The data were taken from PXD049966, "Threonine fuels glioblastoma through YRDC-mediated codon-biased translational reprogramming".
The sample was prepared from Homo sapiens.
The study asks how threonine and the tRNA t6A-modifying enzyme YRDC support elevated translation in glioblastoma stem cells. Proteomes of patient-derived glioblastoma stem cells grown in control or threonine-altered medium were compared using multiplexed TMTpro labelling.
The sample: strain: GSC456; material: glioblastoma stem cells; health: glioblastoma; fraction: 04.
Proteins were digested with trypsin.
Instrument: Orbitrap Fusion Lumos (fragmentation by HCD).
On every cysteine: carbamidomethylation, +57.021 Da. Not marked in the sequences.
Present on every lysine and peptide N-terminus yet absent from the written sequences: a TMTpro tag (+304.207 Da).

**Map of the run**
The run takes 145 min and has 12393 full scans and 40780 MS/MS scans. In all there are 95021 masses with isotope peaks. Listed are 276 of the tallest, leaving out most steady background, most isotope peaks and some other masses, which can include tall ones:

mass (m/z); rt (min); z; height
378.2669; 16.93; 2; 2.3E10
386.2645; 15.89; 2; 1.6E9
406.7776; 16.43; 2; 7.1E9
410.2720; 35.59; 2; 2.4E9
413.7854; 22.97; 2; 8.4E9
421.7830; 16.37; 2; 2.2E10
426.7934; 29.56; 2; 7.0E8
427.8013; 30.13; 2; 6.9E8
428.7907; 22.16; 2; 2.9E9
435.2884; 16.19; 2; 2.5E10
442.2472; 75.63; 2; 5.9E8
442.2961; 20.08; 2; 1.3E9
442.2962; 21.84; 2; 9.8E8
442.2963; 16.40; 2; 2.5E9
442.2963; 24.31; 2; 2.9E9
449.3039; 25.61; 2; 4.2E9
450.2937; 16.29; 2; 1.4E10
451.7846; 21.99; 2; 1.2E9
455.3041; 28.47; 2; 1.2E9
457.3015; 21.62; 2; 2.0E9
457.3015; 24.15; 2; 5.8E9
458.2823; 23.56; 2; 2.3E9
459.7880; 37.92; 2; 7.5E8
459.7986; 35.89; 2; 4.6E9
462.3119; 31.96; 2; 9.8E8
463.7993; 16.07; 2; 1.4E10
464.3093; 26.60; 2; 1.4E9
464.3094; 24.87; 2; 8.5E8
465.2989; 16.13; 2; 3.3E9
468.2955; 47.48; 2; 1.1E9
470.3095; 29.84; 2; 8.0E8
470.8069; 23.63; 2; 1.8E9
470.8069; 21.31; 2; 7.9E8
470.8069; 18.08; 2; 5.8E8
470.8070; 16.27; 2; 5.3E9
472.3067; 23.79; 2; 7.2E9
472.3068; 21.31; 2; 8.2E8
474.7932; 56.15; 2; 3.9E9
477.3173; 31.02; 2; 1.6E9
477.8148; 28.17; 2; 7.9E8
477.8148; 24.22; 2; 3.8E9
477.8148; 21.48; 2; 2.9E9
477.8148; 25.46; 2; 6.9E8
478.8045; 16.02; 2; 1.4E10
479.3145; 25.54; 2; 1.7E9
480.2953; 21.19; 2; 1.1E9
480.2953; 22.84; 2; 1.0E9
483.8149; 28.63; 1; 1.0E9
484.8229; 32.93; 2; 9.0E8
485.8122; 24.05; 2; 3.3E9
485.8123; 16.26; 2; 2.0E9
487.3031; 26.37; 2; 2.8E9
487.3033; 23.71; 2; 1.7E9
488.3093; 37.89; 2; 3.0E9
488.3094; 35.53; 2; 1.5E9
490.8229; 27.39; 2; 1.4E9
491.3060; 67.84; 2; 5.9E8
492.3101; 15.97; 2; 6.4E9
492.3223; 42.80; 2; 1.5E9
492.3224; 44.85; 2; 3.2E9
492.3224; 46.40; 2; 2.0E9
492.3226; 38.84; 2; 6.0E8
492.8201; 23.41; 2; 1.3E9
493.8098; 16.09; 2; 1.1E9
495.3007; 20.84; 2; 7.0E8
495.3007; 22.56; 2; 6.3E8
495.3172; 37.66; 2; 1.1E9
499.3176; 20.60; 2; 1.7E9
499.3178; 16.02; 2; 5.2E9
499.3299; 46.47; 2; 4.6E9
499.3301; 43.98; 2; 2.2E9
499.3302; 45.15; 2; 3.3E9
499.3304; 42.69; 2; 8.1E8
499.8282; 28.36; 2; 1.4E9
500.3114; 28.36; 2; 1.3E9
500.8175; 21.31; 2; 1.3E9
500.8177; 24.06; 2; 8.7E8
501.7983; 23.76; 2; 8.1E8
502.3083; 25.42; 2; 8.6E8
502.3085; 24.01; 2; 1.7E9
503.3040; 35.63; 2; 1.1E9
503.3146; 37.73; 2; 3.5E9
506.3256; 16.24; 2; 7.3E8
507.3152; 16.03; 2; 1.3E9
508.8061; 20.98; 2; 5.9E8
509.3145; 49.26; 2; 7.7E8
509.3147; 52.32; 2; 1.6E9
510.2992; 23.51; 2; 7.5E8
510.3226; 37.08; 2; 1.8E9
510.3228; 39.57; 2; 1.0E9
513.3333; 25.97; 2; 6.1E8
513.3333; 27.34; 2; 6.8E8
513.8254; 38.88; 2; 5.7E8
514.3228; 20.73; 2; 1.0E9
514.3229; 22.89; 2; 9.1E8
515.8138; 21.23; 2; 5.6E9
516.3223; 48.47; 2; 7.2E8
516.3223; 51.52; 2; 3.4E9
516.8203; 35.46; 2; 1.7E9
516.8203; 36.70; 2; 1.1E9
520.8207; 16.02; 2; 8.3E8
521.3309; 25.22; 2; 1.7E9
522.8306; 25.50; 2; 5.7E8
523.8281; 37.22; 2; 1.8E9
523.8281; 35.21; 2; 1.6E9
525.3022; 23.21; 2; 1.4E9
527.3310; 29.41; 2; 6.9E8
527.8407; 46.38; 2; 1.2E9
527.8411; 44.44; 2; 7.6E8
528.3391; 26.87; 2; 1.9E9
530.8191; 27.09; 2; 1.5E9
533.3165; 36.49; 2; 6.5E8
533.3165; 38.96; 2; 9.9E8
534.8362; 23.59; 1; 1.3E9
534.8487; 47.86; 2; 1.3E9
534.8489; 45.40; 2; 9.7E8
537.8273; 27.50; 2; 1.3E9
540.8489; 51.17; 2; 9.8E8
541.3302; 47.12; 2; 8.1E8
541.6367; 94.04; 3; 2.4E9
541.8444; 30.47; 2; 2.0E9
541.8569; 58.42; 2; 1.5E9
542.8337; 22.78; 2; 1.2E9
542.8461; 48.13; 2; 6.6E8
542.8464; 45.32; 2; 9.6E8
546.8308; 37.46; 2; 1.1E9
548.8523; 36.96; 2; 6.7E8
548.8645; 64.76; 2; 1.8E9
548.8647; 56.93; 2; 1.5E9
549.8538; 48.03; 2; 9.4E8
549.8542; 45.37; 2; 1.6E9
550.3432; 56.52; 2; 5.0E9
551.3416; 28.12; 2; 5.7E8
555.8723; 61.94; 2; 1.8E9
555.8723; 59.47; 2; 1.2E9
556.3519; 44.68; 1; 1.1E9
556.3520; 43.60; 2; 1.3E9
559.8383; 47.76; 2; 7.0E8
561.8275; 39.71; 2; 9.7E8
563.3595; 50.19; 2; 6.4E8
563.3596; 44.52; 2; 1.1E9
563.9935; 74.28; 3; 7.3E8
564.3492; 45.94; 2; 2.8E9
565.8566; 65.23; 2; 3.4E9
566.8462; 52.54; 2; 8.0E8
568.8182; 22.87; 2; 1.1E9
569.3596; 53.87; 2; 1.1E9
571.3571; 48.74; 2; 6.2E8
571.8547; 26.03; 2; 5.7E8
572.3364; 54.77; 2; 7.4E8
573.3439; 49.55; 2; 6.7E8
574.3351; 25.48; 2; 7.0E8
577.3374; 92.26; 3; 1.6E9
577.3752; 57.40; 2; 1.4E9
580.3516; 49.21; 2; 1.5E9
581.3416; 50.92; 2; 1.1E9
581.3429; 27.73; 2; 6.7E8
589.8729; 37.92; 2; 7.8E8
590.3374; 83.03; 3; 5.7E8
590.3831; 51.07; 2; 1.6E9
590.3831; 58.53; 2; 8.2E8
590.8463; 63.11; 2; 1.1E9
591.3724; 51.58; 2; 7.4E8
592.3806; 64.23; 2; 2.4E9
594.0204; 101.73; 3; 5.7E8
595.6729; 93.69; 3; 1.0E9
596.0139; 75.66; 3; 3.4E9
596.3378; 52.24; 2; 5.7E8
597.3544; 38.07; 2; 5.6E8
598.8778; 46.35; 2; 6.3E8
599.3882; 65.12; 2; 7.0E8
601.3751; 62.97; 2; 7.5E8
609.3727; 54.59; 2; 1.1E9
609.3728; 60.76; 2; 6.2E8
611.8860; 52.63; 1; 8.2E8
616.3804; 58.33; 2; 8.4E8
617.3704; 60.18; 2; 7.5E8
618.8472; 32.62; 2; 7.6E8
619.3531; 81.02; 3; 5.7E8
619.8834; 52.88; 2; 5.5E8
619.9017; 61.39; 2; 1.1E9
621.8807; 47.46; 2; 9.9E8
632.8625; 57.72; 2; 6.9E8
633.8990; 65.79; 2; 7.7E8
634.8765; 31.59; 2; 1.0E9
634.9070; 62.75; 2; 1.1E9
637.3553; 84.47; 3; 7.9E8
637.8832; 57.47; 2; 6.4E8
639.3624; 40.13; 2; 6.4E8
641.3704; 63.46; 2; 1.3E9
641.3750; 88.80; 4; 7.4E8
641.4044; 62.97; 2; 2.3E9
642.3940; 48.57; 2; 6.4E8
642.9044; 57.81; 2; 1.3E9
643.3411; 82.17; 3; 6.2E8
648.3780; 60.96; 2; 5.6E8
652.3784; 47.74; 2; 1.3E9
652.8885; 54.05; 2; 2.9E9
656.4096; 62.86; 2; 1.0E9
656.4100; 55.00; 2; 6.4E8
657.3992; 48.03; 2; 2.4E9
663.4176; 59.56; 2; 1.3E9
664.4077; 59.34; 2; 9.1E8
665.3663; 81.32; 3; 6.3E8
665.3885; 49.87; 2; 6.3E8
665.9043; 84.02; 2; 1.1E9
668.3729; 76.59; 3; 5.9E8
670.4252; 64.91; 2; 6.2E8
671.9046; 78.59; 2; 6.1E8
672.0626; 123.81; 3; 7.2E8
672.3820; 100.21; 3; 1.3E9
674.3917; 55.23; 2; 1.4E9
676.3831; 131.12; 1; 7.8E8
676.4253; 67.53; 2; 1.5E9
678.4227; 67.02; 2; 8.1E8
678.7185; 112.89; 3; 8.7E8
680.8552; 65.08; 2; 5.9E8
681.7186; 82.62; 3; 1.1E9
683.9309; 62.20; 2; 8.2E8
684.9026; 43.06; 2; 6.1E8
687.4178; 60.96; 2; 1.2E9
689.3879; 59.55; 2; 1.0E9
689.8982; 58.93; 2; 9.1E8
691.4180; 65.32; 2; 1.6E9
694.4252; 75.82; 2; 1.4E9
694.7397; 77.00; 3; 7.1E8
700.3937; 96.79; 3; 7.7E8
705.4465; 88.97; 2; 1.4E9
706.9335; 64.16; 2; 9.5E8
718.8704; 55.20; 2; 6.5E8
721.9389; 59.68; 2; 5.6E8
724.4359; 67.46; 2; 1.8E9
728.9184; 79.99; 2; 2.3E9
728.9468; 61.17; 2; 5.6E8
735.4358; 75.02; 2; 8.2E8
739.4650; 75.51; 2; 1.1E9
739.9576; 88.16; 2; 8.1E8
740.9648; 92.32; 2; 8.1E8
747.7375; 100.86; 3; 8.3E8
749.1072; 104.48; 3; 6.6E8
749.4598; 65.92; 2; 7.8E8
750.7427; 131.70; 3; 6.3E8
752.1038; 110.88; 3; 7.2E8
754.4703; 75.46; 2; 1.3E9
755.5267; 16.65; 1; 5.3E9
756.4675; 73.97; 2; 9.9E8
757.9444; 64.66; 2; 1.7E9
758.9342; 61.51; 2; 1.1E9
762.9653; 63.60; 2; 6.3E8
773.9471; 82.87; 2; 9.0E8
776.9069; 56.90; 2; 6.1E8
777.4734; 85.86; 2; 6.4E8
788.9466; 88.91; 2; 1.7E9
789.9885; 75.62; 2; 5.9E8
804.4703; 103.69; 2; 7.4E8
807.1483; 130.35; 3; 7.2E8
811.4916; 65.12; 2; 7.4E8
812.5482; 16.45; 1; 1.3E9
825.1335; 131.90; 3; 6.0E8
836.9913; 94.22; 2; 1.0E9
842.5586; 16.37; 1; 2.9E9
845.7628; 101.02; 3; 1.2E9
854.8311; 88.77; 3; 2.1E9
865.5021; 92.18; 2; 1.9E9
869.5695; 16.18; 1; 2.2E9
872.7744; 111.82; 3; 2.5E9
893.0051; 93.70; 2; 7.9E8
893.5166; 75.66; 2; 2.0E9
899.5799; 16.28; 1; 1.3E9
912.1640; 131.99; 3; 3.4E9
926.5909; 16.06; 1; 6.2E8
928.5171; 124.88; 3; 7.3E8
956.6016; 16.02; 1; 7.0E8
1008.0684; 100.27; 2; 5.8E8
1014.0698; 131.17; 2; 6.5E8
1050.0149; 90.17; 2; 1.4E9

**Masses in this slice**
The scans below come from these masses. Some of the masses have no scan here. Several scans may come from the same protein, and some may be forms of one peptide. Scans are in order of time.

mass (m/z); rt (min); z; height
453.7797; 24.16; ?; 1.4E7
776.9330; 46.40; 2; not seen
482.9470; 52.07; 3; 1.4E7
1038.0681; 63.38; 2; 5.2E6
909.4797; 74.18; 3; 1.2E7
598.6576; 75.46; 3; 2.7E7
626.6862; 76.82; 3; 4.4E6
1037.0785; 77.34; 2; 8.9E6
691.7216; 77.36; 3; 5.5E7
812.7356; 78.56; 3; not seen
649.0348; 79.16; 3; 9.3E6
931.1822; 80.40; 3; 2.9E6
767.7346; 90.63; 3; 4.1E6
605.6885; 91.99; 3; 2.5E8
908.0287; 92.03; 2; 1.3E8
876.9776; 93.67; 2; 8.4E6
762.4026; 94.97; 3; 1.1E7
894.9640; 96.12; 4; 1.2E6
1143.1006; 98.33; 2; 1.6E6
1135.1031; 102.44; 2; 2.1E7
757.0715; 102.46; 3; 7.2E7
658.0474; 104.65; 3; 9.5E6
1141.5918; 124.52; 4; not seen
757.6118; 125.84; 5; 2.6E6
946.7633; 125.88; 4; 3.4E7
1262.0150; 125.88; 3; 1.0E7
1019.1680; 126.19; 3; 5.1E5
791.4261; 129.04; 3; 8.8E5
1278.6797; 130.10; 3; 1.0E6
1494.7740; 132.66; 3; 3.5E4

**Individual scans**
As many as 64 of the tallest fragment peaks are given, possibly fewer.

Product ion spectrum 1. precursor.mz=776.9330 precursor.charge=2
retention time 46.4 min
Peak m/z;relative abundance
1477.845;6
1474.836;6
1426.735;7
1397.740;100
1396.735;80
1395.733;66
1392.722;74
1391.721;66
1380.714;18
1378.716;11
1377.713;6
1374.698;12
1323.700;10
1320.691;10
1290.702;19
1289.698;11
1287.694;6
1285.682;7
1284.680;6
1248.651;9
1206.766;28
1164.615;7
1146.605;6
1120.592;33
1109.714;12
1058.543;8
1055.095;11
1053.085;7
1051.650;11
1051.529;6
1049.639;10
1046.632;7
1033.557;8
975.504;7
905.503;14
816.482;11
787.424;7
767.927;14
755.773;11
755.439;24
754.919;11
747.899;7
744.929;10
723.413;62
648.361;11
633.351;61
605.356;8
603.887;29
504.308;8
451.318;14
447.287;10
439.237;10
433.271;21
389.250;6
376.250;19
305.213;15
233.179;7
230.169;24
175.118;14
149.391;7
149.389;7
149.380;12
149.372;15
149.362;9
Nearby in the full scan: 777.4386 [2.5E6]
Match: QSQQTSSLLTR
How sure: 90%
Labelled peaks:
mz,ion
175.118,y1
389.250,y3
905.503,y8
1033.557,y9
1120.592,y10
433.271,b1
648.361,b3
1051.529,b7
1164.615,b8
1146.605,b8-H2O
767.927,parent-H2O++
305.213,cleaved tag

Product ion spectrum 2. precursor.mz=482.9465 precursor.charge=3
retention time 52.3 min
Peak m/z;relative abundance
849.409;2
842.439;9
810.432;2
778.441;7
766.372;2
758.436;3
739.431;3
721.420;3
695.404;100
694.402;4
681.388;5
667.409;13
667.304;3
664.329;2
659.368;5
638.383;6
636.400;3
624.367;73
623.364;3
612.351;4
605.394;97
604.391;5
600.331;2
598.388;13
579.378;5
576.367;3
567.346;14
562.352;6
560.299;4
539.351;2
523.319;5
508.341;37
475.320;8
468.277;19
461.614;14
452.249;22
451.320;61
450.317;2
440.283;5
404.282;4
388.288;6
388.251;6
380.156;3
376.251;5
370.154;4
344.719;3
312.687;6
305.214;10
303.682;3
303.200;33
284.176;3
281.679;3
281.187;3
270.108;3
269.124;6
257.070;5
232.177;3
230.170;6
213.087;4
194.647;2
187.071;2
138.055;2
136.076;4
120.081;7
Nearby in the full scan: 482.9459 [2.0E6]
Match: YVGAM[+15.9949]PGK
How sure: 99%
Labelled peaks:
mz,ion
451.320,y1
508.341,y2
605.394,y3
303.200,y3++
468.277,b1
567.346,b2
624.367,b3
695.404,b4
842.439,b5
778.441,b5-CH4SO
440.283,a1
539.351,a2
667.409,a4
461.614,parent-CH4SO+++
136.076,Y immonium
305.214,cleaved tag

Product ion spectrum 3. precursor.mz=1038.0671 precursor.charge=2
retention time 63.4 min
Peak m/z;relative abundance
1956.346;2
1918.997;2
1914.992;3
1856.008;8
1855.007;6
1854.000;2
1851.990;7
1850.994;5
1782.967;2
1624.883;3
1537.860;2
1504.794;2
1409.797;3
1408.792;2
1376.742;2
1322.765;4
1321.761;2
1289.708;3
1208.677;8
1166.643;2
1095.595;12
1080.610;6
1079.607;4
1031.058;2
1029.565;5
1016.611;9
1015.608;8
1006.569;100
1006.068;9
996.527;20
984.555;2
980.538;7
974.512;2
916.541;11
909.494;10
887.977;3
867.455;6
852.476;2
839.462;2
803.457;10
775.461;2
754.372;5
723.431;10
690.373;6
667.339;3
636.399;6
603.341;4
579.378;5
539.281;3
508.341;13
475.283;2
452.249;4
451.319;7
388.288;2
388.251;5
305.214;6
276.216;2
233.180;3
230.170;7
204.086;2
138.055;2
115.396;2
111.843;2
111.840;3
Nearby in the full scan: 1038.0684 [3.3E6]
Match: M[+15.9949]SQSIIVSGESGAGK
How sure: 99%
Labelled peaks:
mz,ion
451.319,y1
508.341,y2
579.378,y3
636.399,y4
723.431,y5
852.476,y6
909.494,y7
996.527,y8
1095.595,y9
1208.677,y10
1321.761,y11
1408.792,y12
452.249,b1
539.281,b2
667.339,b3
754.372,b4
867.455,b5
980.538,b6
1079.607,b7
1166.643,b8
475.283,b2-CH4SO
603.341,b3-CH4SO
690.373,b4-CH4SO
803.457,b5-CH4SO
916.541,b6-CH4SO
1015.608,b7-CH4SO
839.462,a5
1006.068,parent-CH4SO++
305.214,cleaved tag
1016.611,b7-CH4SO isotope
1080.610,b7 isotope
1409.797,y12 isotope

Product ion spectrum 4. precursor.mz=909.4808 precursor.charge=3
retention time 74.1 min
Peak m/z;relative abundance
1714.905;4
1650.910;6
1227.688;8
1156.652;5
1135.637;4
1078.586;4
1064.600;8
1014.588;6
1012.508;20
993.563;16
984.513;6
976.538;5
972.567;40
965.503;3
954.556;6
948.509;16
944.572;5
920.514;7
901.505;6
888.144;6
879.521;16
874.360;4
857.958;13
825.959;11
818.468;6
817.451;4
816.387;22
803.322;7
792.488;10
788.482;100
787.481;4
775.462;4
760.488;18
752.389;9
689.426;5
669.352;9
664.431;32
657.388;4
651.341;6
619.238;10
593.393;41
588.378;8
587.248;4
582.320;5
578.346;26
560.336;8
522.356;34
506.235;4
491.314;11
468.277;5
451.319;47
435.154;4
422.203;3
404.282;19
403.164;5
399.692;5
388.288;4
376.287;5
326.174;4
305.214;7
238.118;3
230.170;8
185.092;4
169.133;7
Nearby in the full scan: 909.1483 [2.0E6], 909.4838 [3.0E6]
Match: YNSM[+15.9949]PVPGPNGTILM[+15.9949]ETHK
How sure: 90%
Labelled peaks:
mz,ion
451.319,y1
588.378,y2
689.426,y3
818.468,y4
965.503,y5
1078.586,y6
1714.905,y13
857.958,y13++
468.277,b1
582.320,b2
669.352,b3
816.387,b4
1012.508,b6
901.505,y5-CH4SO
1014.588,y6-CH4SO
1650.910,y13-CH4SO
825.959,y13-CH4SO++
651.341,b3-H2O
752.389,b4-CH4SO
948.509,b6-CH4SO
984.513,a6
888.144,parent-CH4SO+++
305.214,cleaved tag
Probably mixed in: VSSPLPSPSAM[+15.9949]TDAANSQAAAK (3+, m/z 909.15): b2 491.314, y2 522.356, b3 578.346, y3 593.393, y4 664.431, b5 788.482, y5 792.488, y6 879.521, b7 972.567, y7 993.563, y8 1064.600, y9 1135.637, b9 1156.652, b10 1227.688

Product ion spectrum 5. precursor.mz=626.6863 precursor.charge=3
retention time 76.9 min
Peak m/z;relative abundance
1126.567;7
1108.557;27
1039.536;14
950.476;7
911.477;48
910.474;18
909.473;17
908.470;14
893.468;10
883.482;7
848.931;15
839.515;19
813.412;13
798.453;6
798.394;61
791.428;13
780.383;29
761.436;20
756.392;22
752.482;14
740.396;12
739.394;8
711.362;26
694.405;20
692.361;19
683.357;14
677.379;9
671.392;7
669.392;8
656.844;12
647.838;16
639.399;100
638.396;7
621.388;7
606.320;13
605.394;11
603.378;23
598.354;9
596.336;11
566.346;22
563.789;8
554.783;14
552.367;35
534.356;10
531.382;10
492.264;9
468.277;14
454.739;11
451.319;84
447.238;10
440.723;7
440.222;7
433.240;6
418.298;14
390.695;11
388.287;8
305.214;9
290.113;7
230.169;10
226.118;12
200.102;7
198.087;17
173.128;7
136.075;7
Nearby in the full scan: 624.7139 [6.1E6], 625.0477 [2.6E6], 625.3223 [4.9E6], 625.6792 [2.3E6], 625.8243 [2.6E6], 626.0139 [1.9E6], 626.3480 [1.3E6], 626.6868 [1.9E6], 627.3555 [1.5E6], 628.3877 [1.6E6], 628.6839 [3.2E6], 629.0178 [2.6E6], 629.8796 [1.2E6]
Match: YQDSLQSISTK
How sure: 99%
Labelled peaks:
mz,ion
451.319,y1
552.367,y2
639.399,y3
752.482,y4
839.515,y5
468.277,b1
596.336,b2
711.362,b3
798.394,b4
911.477,b5
1039.536,b6
1126.567,b7
534.356,y2-H2O
621.388,y3-H2O
780.383,b4-H2O
893.468,b5-H2O
1108.557,b7-H2O
883.482,a5
136.075,Y immonium
305.214,cleaved tag

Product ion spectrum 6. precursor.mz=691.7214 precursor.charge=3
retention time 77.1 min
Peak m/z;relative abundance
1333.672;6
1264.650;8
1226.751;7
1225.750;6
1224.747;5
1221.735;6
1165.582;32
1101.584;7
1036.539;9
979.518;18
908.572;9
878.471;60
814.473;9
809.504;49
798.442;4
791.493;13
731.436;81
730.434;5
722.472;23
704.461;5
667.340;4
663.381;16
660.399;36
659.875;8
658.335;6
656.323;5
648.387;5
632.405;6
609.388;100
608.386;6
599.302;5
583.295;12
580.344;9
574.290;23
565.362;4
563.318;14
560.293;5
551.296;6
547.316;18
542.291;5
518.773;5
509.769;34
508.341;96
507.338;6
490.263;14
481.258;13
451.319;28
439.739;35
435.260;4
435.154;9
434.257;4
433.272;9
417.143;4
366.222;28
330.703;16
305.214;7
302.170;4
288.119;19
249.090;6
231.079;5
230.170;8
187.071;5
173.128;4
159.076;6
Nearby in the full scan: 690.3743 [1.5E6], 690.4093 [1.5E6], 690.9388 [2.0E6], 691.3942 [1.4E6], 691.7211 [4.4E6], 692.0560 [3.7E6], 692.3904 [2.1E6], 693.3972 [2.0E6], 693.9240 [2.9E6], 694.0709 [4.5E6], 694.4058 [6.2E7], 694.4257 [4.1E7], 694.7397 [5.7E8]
Match: QNLAM[+15.9949]TGEVSLTGK
How sure: 99%
Labelled peaks:
mz,ion
451.319,y1
508.341,y2
609.388,y3
722.472,y4
809.504,y5
908.572,y6
433.272,b1
547.316,b2
660.399,b3
731.436,b4
878.471,b5
979.518,b6
1036.539,b7
1165.582,b8
1264.650,b9
704.461,y4-H2O
791.493,y5-H2O
814.473,b5-CH4SO
1101.584,b8-CH4SO
1333.672,b10-H2O
632.405,a3
159.076,internal TG
187.071,internal GE
231.079,internal M[+15.9949]T-H2O
249.090,internal M[+15.9949]T
288.119,internal TGE
302.170,internal SLT
435.154,internal M[+15.9949]TGE
305.214,cleaved tag

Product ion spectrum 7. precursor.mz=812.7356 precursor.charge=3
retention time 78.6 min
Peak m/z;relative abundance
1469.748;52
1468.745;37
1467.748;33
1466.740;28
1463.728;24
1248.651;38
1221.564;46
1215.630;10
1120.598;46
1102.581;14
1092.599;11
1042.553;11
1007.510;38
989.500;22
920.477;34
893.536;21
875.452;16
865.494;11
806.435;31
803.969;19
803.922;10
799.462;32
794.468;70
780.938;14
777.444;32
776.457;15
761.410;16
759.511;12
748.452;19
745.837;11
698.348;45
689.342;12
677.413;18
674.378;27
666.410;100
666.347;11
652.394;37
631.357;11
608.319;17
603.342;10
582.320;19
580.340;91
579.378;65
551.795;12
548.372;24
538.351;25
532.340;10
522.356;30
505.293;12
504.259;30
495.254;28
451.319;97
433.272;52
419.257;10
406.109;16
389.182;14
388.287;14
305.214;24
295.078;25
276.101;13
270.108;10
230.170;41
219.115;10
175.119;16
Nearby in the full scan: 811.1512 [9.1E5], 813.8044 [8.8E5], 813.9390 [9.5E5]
Match: SGPGASGGSSGDPDGFFNSK
How sure: 90%
Labelled peaks:
mz,ion
451.319,y1
538.351,y2
652.394,y3
799.462,y4
1215.630,y8
608.319,y8++
603.342,b4
674.378,b5
761.410,b6
875.452,b8
1221.564,b12
305.214,cleaved tag

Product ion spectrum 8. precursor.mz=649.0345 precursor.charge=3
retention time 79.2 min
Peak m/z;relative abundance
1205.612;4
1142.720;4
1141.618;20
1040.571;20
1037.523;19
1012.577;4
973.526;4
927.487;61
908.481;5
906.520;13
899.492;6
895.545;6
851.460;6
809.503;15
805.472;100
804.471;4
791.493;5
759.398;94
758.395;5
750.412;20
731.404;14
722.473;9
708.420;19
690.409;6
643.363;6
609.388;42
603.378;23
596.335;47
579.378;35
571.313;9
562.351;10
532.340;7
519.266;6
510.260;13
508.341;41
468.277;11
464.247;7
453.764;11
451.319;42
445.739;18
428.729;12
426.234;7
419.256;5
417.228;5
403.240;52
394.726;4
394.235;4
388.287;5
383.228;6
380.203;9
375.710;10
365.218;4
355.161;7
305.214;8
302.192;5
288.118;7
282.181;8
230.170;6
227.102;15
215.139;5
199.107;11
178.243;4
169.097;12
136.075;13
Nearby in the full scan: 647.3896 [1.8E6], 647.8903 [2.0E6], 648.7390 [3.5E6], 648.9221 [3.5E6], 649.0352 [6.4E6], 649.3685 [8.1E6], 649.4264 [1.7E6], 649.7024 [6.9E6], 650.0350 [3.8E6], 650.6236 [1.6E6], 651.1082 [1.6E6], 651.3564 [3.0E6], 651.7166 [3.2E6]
Against scan 6, the neutral mass is about 128.06 Da lighter. The peaks in common include that scan's y1, y2, y3, y4 and y5. Moved by the same mass: scan 6's b2 to 419.256 (b1 here), b3 to 532.340 (b2 here), b4 to 603.378 (b3 here), b5 to 750.412 (b4 here), b6 to 851.460 (b5 here).
Match: NLAM[+15.9949]TGEVSLTGK
How sure: 99%
Labelled peaks:
mz,ion
451.319,y1
508.341,y2
609.388,y3
722.473,y4
809.503,y5
419.256,b1
532.340,b2
603.378,b3
750.412,b4
851.460,b5
908.481,b6
1037.523,b7
791.493,y5-H2O
973.526,b7-CH4SO
1205.612,b9-H2O
643.363,parent-NH3+++
288.118,internal TGE
305.214,cleaved tag

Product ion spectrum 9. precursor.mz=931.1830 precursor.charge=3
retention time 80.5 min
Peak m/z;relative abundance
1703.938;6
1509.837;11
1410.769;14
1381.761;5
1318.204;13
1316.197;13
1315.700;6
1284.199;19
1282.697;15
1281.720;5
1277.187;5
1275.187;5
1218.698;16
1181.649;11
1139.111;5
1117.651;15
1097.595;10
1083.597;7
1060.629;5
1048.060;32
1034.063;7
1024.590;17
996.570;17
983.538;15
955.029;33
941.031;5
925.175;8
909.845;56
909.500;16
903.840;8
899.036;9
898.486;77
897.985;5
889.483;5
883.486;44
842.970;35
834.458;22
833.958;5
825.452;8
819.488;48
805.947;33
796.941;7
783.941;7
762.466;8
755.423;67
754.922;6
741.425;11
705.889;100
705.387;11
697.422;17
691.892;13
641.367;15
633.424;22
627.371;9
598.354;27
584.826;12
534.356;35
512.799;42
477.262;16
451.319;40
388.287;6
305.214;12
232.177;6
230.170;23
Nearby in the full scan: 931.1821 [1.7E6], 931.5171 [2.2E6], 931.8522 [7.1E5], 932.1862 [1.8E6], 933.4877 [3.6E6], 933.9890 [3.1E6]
Match: GDKDGSLEVTGQLGEVM[+15.9949]K
How sure: 99%
Labelled peaks:
mz,ion
451.319,y1
598.354,y2
697.422,y3
883.486,y5
996.570,y6
1181.649,y8
1282.697,y9
1381.761,y10
477.262,b2
1024.590,b4
512.799,b4++
584.826,b6++
1281.720,b7
641.367,b7++
1410.769,b8
705.889,b8++
1509.837,b9
755.423,b9++
805.947,b10++
834.458,b11++
898.486,b12++
955.029,b13++
983.538,b14++
1048.060,b15++
1097.595,b16++
534.356,y2-CH4SO
633.424,y3-CH4SO
762.466,y4-CH4SO
819.488,y5-CH4SO
1060.629,y7-CH4SO
1117.651,y8-CH4SO
1218.698,y9-CH4SO
1703.938,y14-CH4SO
796.941,b10-H2O++
825.452,b11-H2O++
889.483,b12-H2O++
909.845,parent-CH4SO+++
925.175,parent-H2O+++
305.214,cleaved tag

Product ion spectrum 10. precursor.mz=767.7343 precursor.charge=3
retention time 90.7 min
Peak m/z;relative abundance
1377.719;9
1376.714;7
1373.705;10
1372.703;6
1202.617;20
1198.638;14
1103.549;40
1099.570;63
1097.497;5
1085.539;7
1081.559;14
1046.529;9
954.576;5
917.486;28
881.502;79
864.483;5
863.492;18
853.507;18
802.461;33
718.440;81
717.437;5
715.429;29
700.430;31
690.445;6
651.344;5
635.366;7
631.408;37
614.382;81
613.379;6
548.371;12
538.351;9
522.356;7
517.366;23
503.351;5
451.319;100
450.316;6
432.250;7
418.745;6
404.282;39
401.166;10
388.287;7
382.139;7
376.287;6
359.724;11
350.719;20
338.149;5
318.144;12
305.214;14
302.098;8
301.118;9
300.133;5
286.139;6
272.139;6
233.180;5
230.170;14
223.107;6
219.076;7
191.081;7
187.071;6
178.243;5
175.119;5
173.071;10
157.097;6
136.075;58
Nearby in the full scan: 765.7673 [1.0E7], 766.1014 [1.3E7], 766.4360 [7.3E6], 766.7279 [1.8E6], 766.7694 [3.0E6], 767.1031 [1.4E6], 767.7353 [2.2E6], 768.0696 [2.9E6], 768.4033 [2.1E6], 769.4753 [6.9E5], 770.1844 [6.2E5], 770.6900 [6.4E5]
Match: VLNSYW[+31.9898]VGEDSTYK
How sure: 90%
Labelled peaks:
mz,ion
451.319,y1
614.382,y2
715.429,y3
802.461,y4
917.486,y5
1046.529,y6
1103.549,y7
1202.617,y8
404.282,b1
517.366,b2
631.408,b3
718.440,b4
881.502,b5
1099.570,b6
1198.638,b7
1085.539,y7-H2O
700.430,b4-H2O
863.492,b5-H2O
864.483,b5-NH3
1081.559,b6-H2O
376.287,a1
690.445,a4
853.507,a5
157.097,internal VG
187.071,internal GE
286.139,internal VGE
302.098,internal GED
318.144,internal W[+31.9898]V
382.139,internal YW[+31.9898]
401.166,internal VGED
136.075,Y immonium
305.214,cleaved tag

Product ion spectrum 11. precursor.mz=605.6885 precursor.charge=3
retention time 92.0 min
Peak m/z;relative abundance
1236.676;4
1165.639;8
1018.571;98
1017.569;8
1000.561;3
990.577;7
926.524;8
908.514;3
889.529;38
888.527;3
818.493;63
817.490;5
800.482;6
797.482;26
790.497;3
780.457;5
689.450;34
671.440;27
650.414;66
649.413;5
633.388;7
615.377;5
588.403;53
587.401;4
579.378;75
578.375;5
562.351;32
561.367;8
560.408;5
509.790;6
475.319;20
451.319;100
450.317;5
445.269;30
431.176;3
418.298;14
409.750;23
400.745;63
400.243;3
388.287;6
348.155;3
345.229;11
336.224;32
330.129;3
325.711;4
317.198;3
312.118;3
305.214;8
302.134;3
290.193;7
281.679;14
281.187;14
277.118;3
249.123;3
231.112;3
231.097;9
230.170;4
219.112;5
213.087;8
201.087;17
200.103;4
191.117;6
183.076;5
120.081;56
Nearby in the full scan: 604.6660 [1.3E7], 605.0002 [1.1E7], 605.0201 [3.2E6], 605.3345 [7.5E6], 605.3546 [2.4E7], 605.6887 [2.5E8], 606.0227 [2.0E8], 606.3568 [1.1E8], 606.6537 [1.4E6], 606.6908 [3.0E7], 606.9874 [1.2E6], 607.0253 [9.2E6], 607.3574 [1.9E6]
Match: ATLETPTFAQK
How sure: 90%
Labelled peaks:
mz,ion
451.319,y1
579.378,y2
290.193,y2++
650.414,y3
325.711,y3++
797.482,y4
1018.571,b7
1165.639,b8
1236.676,b9
561.367,y2-H2O
562.351,y2-NH3
281.679,y2-NH3++
633.388,y3-NH3
317.198,y3-NH3++
780.457,y4-NH3
1000.561,b7-H2O
990.577,a7
191.117,internal FA-CO
200.103,internal AQ
213.087,internal ET-H2O
219.112,internal FA
231.097,internal ET
231.112,internal TF-H2O
249.123,internal TF
120.081,F immonium
305.214,cleaved tag

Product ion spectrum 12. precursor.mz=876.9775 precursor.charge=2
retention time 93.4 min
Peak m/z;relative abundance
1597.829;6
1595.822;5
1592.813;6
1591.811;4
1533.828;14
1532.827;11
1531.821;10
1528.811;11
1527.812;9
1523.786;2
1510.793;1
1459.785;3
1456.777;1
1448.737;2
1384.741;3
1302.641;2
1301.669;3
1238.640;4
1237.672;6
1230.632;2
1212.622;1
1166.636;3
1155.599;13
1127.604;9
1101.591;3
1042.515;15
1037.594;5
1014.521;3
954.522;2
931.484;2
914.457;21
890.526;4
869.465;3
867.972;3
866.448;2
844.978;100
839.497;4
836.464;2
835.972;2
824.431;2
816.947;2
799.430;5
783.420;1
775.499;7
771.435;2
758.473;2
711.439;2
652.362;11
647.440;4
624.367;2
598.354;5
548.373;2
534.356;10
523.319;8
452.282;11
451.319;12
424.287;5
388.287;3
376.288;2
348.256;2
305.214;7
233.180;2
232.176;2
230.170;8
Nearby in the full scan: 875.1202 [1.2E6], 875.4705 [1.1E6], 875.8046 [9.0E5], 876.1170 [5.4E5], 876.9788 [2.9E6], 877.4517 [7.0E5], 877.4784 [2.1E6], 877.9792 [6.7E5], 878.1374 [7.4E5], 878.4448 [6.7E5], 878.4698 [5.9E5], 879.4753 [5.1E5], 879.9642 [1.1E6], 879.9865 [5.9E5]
Match: FAEFDQIM[+15.9949]K
How sure: 99%
Labelled peaks:
mz,ion
451.319,y1
598.354,y2
711.439,y3
839.497,y4
954.522,y5
1101.591,y6
1230.632,y7
1301.669,y8
452.282,b1
523.319,b2
652.362,b3
799.430,b4
914.457,b5
1042.515,b6
1155.599,b7
1302.641,b8
534.356,y2-CH4SO
647.440,y3-CH4SO
775.499,y4-CH4SO
890.526,y5-CH4SO
1037.594,y6-CH4SO
1166.636,y7-CH4SO
1212.622,y7-H2O
1237.672,y8-CH4SO
1238.640,b8-CH4SO
424.287,a1
624.367,a3
771.435,a4
1014.521,a6
1127.604,a7
844.978,parent-CH4SO++
867.972,parent-H2O++
305.214,cleaved tag

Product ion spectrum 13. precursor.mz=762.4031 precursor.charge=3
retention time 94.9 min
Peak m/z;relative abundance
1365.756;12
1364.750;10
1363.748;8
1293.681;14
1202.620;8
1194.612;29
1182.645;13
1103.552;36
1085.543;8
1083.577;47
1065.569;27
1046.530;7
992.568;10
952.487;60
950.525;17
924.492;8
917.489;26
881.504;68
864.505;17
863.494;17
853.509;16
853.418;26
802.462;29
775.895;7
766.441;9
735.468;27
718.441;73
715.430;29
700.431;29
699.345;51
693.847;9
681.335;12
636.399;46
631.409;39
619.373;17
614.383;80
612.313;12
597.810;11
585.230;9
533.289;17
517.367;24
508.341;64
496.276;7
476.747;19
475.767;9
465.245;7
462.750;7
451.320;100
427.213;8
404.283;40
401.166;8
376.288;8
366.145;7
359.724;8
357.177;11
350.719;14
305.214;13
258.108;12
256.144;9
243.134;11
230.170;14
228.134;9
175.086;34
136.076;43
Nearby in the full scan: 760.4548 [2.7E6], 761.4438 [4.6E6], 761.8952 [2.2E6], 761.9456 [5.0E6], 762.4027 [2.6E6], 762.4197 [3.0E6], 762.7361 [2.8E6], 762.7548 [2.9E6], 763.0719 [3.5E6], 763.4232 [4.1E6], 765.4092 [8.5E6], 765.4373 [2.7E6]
Against scan 10, this peptide measures about 15.99 Da lighter. The peaks in common include scan 10's y1, y2, y3, y4, y5, y6, y7 and y8. Moved by the same mass: scan 10's b6 to 1083.577, b7 to 1182.645.
Match: VLNSYW[+15.9949]VGEDSTYK
How sure: 90%
Labelled peaks:
mz,ion
451.320,y1
614.383,y2
715.430,y3
802.462,y4
917.489,y5
1046.530,y6
1103.552,y7
1202.620,y8
404.283,b1
517.367,b2
631.409,b3
718.441,b4
881.504,b5
1083.577,b6
1182.645,b7
1085.543,y7-H2O
693.847,y9-H2O++
700.431,b4-H2O
863.494,b5-H2O
1065.569,b6-H2O
376.288,a1
853.509,a5
228.134,internal LN
366.145,internal YW[+15.9949]
401.166,internal VGED
136.076,Y immonium
305.214,cleaved tag
864.505,b5-H2O isotope

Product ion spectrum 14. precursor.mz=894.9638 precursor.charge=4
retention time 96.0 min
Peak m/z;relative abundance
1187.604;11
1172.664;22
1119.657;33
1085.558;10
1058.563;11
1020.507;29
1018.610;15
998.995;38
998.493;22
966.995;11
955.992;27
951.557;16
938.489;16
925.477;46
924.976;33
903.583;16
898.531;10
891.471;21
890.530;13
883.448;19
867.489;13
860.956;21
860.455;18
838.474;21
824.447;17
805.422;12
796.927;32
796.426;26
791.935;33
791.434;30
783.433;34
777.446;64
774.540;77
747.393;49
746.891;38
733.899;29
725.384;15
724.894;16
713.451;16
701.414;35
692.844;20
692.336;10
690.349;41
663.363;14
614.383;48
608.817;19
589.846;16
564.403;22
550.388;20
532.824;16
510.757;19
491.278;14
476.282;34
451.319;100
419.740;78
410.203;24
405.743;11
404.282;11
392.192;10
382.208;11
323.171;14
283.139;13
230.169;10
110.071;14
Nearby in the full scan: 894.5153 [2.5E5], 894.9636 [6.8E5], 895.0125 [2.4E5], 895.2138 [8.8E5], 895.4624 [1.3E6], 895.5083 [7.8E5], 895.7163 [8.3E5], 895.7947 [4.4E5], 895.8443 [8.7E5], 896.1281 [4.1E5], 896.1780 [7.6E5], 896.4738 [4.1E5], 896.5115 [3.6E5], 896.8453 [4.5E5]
Match: VSGDYGHPVYIVQEM[+15.9949]PPQSPANIYYK
How sure: 99%
Labelled peaks:
mz,ion
451.319,y1
614.383,y2
777.446,y3
890.530,y4
1172.664,y7
791.434,y11++
404.282,b1
663.363,b4
883.448,b6
1020.507,b7
510.757,b7++
608.817,b9++
690.349,b10++
746.891,b11++
796.426,b12++
860.455,b13++
924.976,b14++
998.493,b15++
733.899,y10-H2O++
283.139,internal PAN
323.171,internal PPQ
410.203,internal PPQS
110.071,H immonium
747.393,b11++ isotope
791.935,y11++ isotope
796.927,b12++ isotope
860.956,b13++ isotope
925.477,b14++ isotope
998.995,b15++ isotope

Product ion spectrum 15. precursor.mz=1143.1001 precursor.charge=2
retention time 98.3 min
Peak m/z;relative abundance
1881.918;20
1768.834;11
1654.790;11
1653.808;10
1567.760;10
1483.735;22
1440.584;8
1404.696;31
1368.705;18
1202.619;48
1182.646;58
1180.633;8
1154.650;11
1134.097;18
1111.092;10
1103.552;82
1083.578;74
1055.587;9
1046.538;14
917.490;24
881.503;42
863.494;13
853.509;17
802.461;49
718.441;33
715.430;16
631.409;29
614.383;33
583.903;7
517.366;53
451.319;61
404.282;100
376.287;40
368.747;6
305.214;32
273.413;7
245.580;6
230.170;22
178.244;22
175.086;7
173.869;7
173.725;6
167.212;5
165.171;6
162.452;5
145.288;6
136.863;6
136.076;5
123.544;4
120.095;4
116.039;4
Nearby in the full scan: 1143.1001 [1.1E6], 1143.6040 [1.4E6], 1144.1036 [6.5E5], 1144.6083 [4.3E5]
The same neutral mass as scan 13, in a different charge state, but 3 min later. The peaks in common include scan 13's y1, y2, y3, y4, y5, y6, y7 and y8.
Match: VLNSYW[+15.9949]VGEDSTYK
How sure: 90%
Labelled peaks:
mz,ion
451.319,y1
614.383,y2
715.430,y3
802.461,y4
917.490,y5
1046.538,y6
1103.552,y7
1202.619,y8
1404.696,y9
1567.760,y10
1654.790,y11
1768.834,y12
1881.918,y13
404.282,b1
517.366,b2
631.409,b3
718.441,b4
881.503,b5
1083.578,b6
1182.646,b7
1368.705,b9
1483.735,b10
863.494,b5-H2O
1653.808,b12-H2O
376.287,a1
853.509,a5
1055.587,a6
1154.650,a7
1134.097,parent-H2O++
136.076,Y immonium
305.214,cleaved tag

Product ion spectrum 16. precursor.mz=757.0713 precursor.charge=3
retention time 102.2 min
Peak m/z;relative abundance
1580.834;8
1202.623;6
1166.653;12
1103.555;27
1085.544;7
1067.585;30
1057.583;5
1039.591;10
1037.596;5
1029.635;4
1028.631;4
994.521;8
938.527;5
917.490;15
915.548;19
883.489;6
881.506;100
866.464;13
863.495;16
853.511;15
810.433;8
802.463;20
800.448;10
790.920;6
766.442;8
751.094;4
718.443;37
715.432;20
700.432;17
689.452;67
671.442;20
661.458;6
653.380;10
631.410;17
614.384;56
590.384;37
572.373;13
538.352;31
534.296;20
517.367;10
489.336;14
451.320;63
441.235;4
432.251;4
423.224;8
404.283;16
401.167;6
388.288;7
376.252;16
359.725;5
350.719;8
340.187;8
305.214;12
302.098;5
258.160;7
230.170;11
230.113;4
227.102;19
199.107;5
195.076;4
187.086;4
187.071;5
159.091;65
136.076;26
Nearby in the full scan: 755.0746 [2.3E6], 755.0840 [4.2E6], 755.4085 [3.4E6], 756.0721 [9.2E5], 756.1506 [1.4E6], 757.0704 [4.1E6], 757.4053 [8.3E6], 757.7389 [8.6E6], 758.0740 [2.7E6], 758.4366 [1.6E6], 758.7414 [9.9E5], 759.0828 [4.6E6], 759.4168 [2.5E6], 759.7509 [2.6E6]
Compared with scan 15, this peptide measures about 15.99 Da lighter. The peaks in common include scan 15's b5, y1, y2, y3, y4, y5, y7 and y8. Moved by the same mass: that scan's b6 to 1067.585, b7 to 1166.653.
Match: VLNSYWVGEDSTYK
How sure: 99%
Labelled peaks:
mz,ion
451.320,y1
614.384,y2
715.432,y3
802.463,y4
917.490,y5
1103.555,y7
1202.623,y8
404.283,b1
517.367,b2
631.410,b3
718.443,b4
881.506,b5
1067.585,b6
1166.653,b7
1085.544,y7-H2O
700.432,b4-H2O
863.495,b5-H2O
853.511,a5
1039.591,a6
187.071,internal GE
302.098,internal GED
401.167,internal VGED
136.076,Y immonium
159.091,W immonium
305.214,cleaved tag

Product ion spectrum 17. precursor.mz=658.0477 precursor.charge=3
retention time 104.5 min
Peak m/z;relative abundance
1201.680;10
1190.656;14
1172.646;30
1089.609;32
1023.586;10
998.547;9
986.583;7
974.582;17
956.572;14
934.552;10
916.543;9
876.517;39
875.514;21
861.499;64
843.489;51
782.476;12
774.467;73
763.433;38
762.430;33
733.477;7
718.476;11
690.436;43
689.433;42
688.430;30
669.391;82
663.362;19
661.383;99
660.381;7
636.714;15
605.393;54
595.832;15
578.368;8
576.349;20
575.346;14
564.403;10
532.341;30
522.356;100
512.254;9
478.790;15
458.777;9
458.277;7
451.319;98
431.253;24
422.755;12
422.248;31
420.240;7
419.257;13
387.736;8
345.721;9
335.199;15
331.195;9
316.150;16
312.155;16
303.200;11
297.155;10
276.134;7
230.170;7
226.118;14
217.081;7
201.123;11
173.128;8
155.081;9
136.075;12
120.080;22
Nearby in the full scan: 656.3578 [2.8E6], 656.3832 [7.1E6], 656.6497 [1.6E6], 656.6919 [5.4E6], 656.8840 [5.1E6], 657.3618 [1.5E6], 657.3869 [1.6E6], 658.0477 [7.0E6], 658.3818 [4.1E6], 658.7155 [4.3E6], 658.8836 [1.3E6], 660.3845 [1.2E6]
Match: NLEISIDTLM[+15.9949]AK
How sure: 99%
Labelled peaks:
mz,ion
451.319,y1
522.356,y2
669.391,y3
335.199,y3++
782.476,y4
998.547,y6
419.257,b1
532.341,b2
661.383,b3
774.467,b4
861.499,b5
974.582,b6
1089.609,b7
1190.656,b8
605.393,y3-CH4SO
303.200,y3-CH4SO++
718.476,y4-CH4SO
934.552,y6-CH4SO
843.489,b5-H2O
956.572,b6-H2O
1172.646,b8-H2O
636.714,parent-CH4SO+++
173.128,internal IS-CO
201.123,internal IS
217.081,internal DT
316.150,internal SID

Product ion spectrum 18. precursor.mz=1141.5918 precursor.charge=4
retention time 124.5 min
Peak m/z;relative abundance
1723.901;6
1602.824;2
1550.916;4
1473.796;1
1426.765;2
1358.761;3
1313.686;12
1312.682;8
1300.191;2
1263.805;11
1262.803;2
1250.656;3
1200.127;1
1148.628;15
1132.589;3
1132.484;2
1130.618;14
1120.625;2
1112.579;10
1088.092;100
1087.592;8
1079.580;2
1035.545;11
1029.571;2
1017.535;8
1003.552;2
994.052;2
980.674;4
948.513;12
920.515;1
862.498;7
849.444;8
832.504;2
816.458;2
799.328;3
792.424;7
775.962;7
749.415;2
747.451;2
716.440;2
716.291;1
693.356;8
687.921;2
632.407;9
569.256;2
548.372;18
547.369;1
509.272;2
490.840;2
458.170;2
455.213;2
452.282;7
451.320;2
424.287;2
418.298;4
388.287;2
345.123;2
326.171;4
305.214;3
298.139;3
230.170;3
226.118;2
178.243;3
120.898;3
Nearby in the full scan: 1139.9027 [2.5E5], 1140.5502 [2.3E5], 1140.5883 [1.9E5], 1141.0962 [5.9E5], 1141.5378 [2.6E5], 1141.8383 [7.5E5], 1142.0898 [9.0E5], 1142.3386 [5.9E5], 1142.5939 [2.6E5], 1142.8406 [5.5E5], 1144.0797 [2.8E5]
Match: ICDVGVSLPLDENM[+15.9949]TVTDPEACYIGTEPWKPK
How sure: 99%
Labelled peaks:
mz,ion
451.320,y1
548.372,y2
980.674,y3
490.840,y3++
1263.805,y5
632.407,y5++
747.451,y7++
1550.916,y8
775.962,y8++
832.504,y9++
994.052,y11++
1029.571,y12++
1200.127,y15++
1250.656,y16++
1300.191,y17++
418.298,b1
693.356,b3
792.424,b4
849.444,b5
948.513,b6
1035.545,b7
1148.628,b8
1358.761,b10
1473.796,b11
1602.824,b12
687.921,y6-H2O++
1017.535,b7-H2O
1130.618,b8-H2O
920.515,a6
298.139,internal PEA
326.171,internal PLD
455.213,internal PLDE
458.170,internal PEAC
569.256,internal PLDEN
716.291,internal PLDENM[+15.9949]
716.440,internal PWK
305.214,cleaved tag

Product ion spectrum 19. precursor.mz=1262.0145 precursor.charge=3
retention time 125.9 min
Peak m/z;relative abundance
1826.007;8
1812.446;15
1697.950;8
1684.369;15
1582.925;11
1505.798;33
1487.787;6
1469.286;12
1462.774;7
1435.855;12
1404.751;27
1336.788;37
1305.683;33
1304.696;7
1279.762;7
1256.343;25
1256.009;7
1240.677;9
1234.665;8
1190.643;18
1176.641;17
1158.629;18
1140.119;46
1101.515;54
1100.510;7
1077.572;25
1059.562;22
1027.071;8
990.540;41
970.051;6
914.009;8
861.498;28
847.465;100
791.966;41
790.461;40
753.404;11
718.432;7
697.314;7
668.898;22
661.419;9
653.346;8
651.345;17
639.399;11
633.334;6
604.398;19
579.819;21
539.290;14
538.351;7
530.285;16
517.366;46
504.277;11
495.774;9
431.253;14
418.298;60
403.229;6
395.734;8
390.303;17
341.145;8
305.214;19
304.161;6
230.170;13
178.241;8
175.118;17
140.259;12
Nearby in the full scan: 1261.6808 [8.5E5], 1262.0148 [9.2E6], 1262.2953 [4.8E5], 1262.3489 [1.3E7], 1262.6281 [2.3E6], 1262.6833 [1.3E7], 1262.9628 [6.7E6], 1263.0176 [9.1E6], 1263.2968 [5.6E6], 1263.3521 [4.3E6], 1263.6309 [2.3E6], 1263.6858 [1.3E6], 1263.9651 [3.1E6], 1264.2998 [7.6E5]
Match: IVSGEAESVEVTPENLQDFVGKPVFTVER
How sure: 99%
Labelled peaks:
mz,ion
175.118,y1
304.161,y2
403.229,y3
504.277,y4
651.345,y5
847.465,y7
1279.762,y8
1336.788,y9
668.898,y9++
1435.855,y10
718.432,y10++
1582.925,y11
791.966,y11++
1697.950,y12
1826.007,y13
970.051,y14++
1027.071,y15++
1140.119,y17++
1190.643,y18++
1304.696,y20++
418.298,b1
517.366,b2
604.398,b3
661.419,b4
790.461,b5
861.498,b6
990.540,b7
1077.572,b8
1176.641,b9
1305.683,b10
1404.751,b11
1505.798,b12
1469.286,b22++
633.334,y5-H2O
1059.562,b8-H2O
1158.629,b9-H2O
1487.787,b12-H2O
390.303,a1
1256.009,parent-H2O+++
1256.343,parent-NH3+++
341.145,internal PEN
697.314,internal PENLQD
305.214,cleaved tag

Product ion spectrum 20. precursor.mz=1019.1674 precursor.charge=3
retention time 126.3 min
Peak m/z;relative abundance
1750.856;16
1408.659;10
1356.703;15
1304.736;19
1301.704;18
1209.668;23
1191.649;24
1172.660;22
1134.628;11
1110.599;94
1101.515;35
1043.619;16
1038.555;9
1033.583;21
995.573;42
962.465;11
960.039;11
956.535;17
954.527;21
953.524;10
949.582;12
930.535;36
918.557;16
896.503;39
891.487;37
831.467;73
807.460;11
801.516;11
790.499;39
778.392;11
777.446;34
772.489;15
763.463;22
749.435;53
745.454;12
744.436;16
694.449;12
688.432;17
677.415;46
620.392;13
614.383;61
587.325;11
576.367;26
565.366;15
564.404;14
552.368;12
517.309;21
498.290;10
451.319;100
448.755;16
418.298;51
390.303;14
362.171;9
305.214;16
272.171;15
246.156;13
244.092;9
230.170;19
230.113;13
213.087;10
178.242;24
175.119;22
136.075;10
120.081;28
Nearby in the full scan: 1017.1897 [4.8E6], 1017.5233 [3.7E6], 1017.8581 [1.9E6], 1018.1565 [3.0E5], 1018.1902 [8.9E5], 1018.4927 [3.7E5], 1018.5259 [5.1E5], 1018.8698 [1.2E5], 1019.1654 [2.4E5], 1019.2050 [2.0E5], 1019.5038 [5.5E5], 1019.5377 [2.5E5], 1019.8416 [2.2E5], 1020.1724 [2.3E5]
Match: LTTEFVDVM[+15.9949]GGLDGDM[+15.9949]FNYYK
How sure: 99%
Labelled peaks:
mz,ion
451.319,y1
614.383,y2
777.446,y3
891.487,y4
1038.555,y5
418.298,b1
620.392,b3
749.435,b4
896.503,b5
995.573,b6
1110.599,b7
1209.668,b8
1356.703,b9
1408.659,y9-CH4SO
1191.649,b8-H2O
390.303,a1
362.171,internal FVD
120.081,F immonium
136.075,Y immonium
305.214,cleaved tag

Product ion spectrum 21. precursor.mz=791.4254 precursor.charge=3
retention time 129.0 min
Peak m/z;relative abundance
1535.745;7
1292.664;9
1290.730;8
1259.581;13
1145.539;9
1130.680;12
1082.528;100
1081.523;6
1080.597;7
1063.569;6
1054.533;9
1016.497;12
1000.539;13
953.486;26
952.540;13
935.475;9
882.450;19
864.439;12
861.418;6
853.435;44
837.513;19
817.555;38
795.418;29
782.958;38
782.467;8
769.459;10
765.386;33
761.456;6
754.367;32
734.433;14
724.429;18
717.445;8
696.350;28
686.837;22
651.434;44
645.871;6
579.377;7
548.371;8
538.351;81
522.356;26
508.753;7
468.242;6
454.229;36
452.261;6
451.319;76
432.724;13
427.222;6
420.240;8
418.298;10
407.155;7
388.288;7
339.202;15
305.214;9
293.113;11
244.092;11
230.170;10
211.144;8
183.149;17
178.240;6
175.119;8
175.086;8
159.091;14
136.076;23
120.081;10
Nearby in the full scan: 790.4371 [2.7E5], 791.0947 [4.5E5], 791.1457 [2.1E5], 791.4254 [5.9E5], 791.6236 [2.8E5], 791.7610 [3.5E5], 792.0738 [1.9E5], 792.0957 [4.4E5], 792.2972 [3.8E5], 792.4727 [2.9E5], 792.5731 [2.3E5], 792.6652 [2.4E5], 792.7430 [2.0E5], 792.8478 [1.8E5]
Match: DFEVSAEPIQDWLSK
How sure: 99%
Labelled peaks:
mz,ion
451.319,y1
538.351,y2
651.434,y3
837.513,y4
952.540,y5
1080.597,y6
1290.730,y8
645.871,y8++
420.240,b1
696.350,b3
795.418,b4
882.450,b5
953.486,b6
1082.528,b7
1292.664,b9
1535.745,b11
1063.569,y6-NH3
864.439,b5-H2O
935.475,b6-H2O
1054.533,a7
183.149,internal PI-CO
211.144,internal PI
244.092,internal QD
339.202,internal PIQ
454.229,internal PIQD
468.242,internal EPIQ
120.081,F immonium
159.091,W immonium
305.214,cleaved tag

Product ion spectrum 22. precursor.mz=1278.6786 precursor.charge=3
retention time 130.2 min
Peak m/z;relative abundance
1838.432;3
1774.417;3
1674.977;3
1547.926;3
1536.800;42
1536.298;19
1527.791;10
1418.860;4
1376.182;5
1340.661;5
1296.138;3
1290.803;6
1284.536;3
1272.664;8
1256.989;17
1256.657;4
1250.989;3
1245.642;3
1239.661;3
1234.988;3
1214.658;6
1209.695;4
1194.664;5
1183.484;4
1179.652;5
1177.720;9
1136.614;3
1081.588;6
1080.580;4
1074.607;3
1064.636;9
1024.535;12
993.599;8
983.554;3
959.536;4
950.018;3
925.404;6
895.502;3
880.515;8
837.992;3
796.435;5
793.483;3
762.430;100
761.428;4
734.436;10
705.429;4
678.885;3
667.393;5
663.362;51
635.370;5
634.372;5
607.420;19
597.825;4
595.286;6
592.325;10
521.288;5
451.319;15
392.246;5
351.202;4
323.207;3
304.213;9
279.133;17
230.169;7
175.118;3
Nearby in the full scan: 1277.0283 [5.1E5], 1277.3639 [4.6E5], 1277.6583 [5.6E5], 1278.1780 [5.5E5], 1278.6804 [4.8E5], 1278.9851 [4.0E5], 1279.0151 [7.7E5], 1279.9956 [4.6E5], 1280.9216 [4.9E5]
Match: unassigned

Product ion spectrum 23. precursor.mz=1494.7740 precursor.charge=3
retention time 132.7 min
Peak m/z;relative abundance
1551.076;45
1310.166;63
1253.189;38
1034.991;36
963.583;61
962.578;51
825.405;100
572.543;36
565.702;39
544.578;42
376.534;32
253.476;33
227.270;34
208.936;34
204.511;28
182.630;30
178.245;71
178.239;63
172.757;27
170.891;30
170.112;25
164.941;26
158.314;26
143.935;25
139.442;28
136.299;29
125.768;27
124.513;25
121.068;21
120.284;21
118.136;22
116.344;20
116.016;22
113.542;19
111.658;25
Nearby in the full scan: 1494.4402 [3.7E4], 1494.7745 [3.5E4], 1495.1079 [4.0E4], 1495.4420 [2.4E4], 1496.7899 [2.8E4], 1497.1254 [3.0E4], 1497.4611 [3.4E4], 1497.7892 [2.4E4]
Match: GYQGDPSSALLELLDPEQNANFLDHYLDVPVDLSK isolated at M+1
How sure: 40%
Other candidates: GYQGDPSSALLELLDPEQN[+0.9840]ANFLDHYLDVPVDLSK 10%; GYQGDPSSALLELLDPEQNAN[+0.9840]FLDHYLDVPVDLSK 10%
Either deamidation, or the instrument picked a heavier isotope.
Labelled peaks (best match):
mz,ion
962.578,y6
825.405,b5
963.583,y6 isotope

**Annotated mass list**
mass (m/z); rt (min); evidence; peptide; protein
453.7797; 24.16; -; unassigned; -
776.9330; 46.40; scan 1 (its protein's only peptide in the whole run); QSQQTSSLLTR; ZFYVE26 (rests on one peptide)
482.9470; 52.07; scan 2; YVGAM[+15.9949]PGK; LONP1
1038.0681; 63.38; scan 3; M[+15.9949]SQSIIVSGESGAGK; MYO6
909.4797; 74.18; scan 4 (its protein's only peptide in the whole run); YNSM[+15.9949]PVPGPNGTILM[+15.9949]ETHK; SLC31A1 (rests on one peptide)
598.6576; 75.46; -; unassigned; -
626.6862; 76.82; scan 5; YQDSLQSISTK; SYNE1
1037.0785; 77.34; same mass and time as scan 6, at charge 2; QNLAM[+15.9949]TGEVSLTGK; LONP1
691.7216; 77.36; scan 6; QNLAM[+15.9949]TGEVSLTGK; LONP1
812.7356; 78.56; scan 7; SGPGASGGSSGDPDGFFNSK; EFNB1
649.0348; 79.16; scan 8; NLAM[+15.9949]TGEVSLTGK; LONP1
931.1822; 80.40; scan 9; GDKDGSLEVTGQLGEVM[+15.9949]K; LONP1
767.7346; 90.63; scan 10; VLNSYW[+31.9898]VGEDSTYK; RPL15
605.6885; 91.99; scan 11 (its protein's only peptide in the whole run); ATLETPTFAQK; GARNL3 (rests on one peptide)
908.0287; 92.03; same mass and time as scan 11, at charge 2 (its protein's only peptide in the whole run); ATLETPTFAQK; GARNL3 (rests on one peptide)
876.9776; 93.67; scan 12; FAEFDQIM[+15.9949]K; MYO6
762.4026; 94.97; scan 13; VLNSYW[+15.9949]VGEDSTYK; RPL15
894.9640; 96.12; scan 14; VSGDYGHPVYIVQEM[+15.9949]PPQSPANIYYK; EFNB1 (or a close relative)
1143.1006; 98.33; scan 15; VLNSYW[+15.9949]VGEDSTYK; RPL15
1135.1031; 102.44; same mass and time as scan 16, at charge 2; VLNSYWVGEDSTYK; RPL15
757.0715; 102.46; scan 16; VLNSYWVGEDSTYK; RPL15
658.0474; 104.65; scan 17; NLEISIDTLM[+15.9949]AK; MYO6
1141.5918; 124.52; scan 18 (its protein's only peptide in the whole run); ICDVGVSLPLDENM[+15.9949]TVTDPEACYIGTEPWKPK; PBK (rests on one peptide)
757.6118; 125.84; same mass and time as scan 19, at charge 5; IVSGEAESVEVTPENLQDFVGKPVFTVER; LONP1
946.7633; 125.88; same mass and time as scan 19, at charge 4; IVSGEAESVEVTPENLQDFVGKPVFTVER; LONP1
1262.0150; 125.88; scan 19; IVSGEAESVEVTPENLQDFVGKPVFTVER; LONP1
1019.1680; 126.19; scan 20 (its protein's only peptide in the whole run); LTTEFVDVM[+15.9949]GGLDGDM[+15.9949]FNYYK; PI4KB (rests on one peptide)
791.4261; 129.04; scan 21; DFEVSAEPIQDWLSK; SYNE1
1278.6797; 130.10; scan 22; unassigned; -
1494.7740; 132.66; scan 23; GYQGDPSSALLELLDPEQNANFLDHYLDVPVDLSK isolated at M+1 (only a guess); LONP1, if the peptide is right

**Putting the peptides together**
- Scans 2, 6, 8, 9 and 19: 5 peptides of Lon protease homolog, mitochondrial (LONP1, P36776). These scans cover residues 565-572, 727-755, 794-811 and 875-888 of its 959 residues. Scan 23 may belong here too.
- Scans 3, 12 and 17: 3 peptides of Unconventional myosin-VI (MYO6, Q9UM54). These scans cover residues 143-157, 763-771 and 873-884 of its 1294 residues.
- Scans 5 and 21: 2 peptides of Nesprin-1 (SYNE1, Q8NF91). These scans cover residues 3177-3191 and 5968-5978 of its 8797 residues.
- Scans 7 and 14: 2 peptides of Ephrin-B1 (EFNB1, P98172). These scans cover residues 218-237 and 320-345 of its 346 residues. 1 of the peptides could also come from a close relative.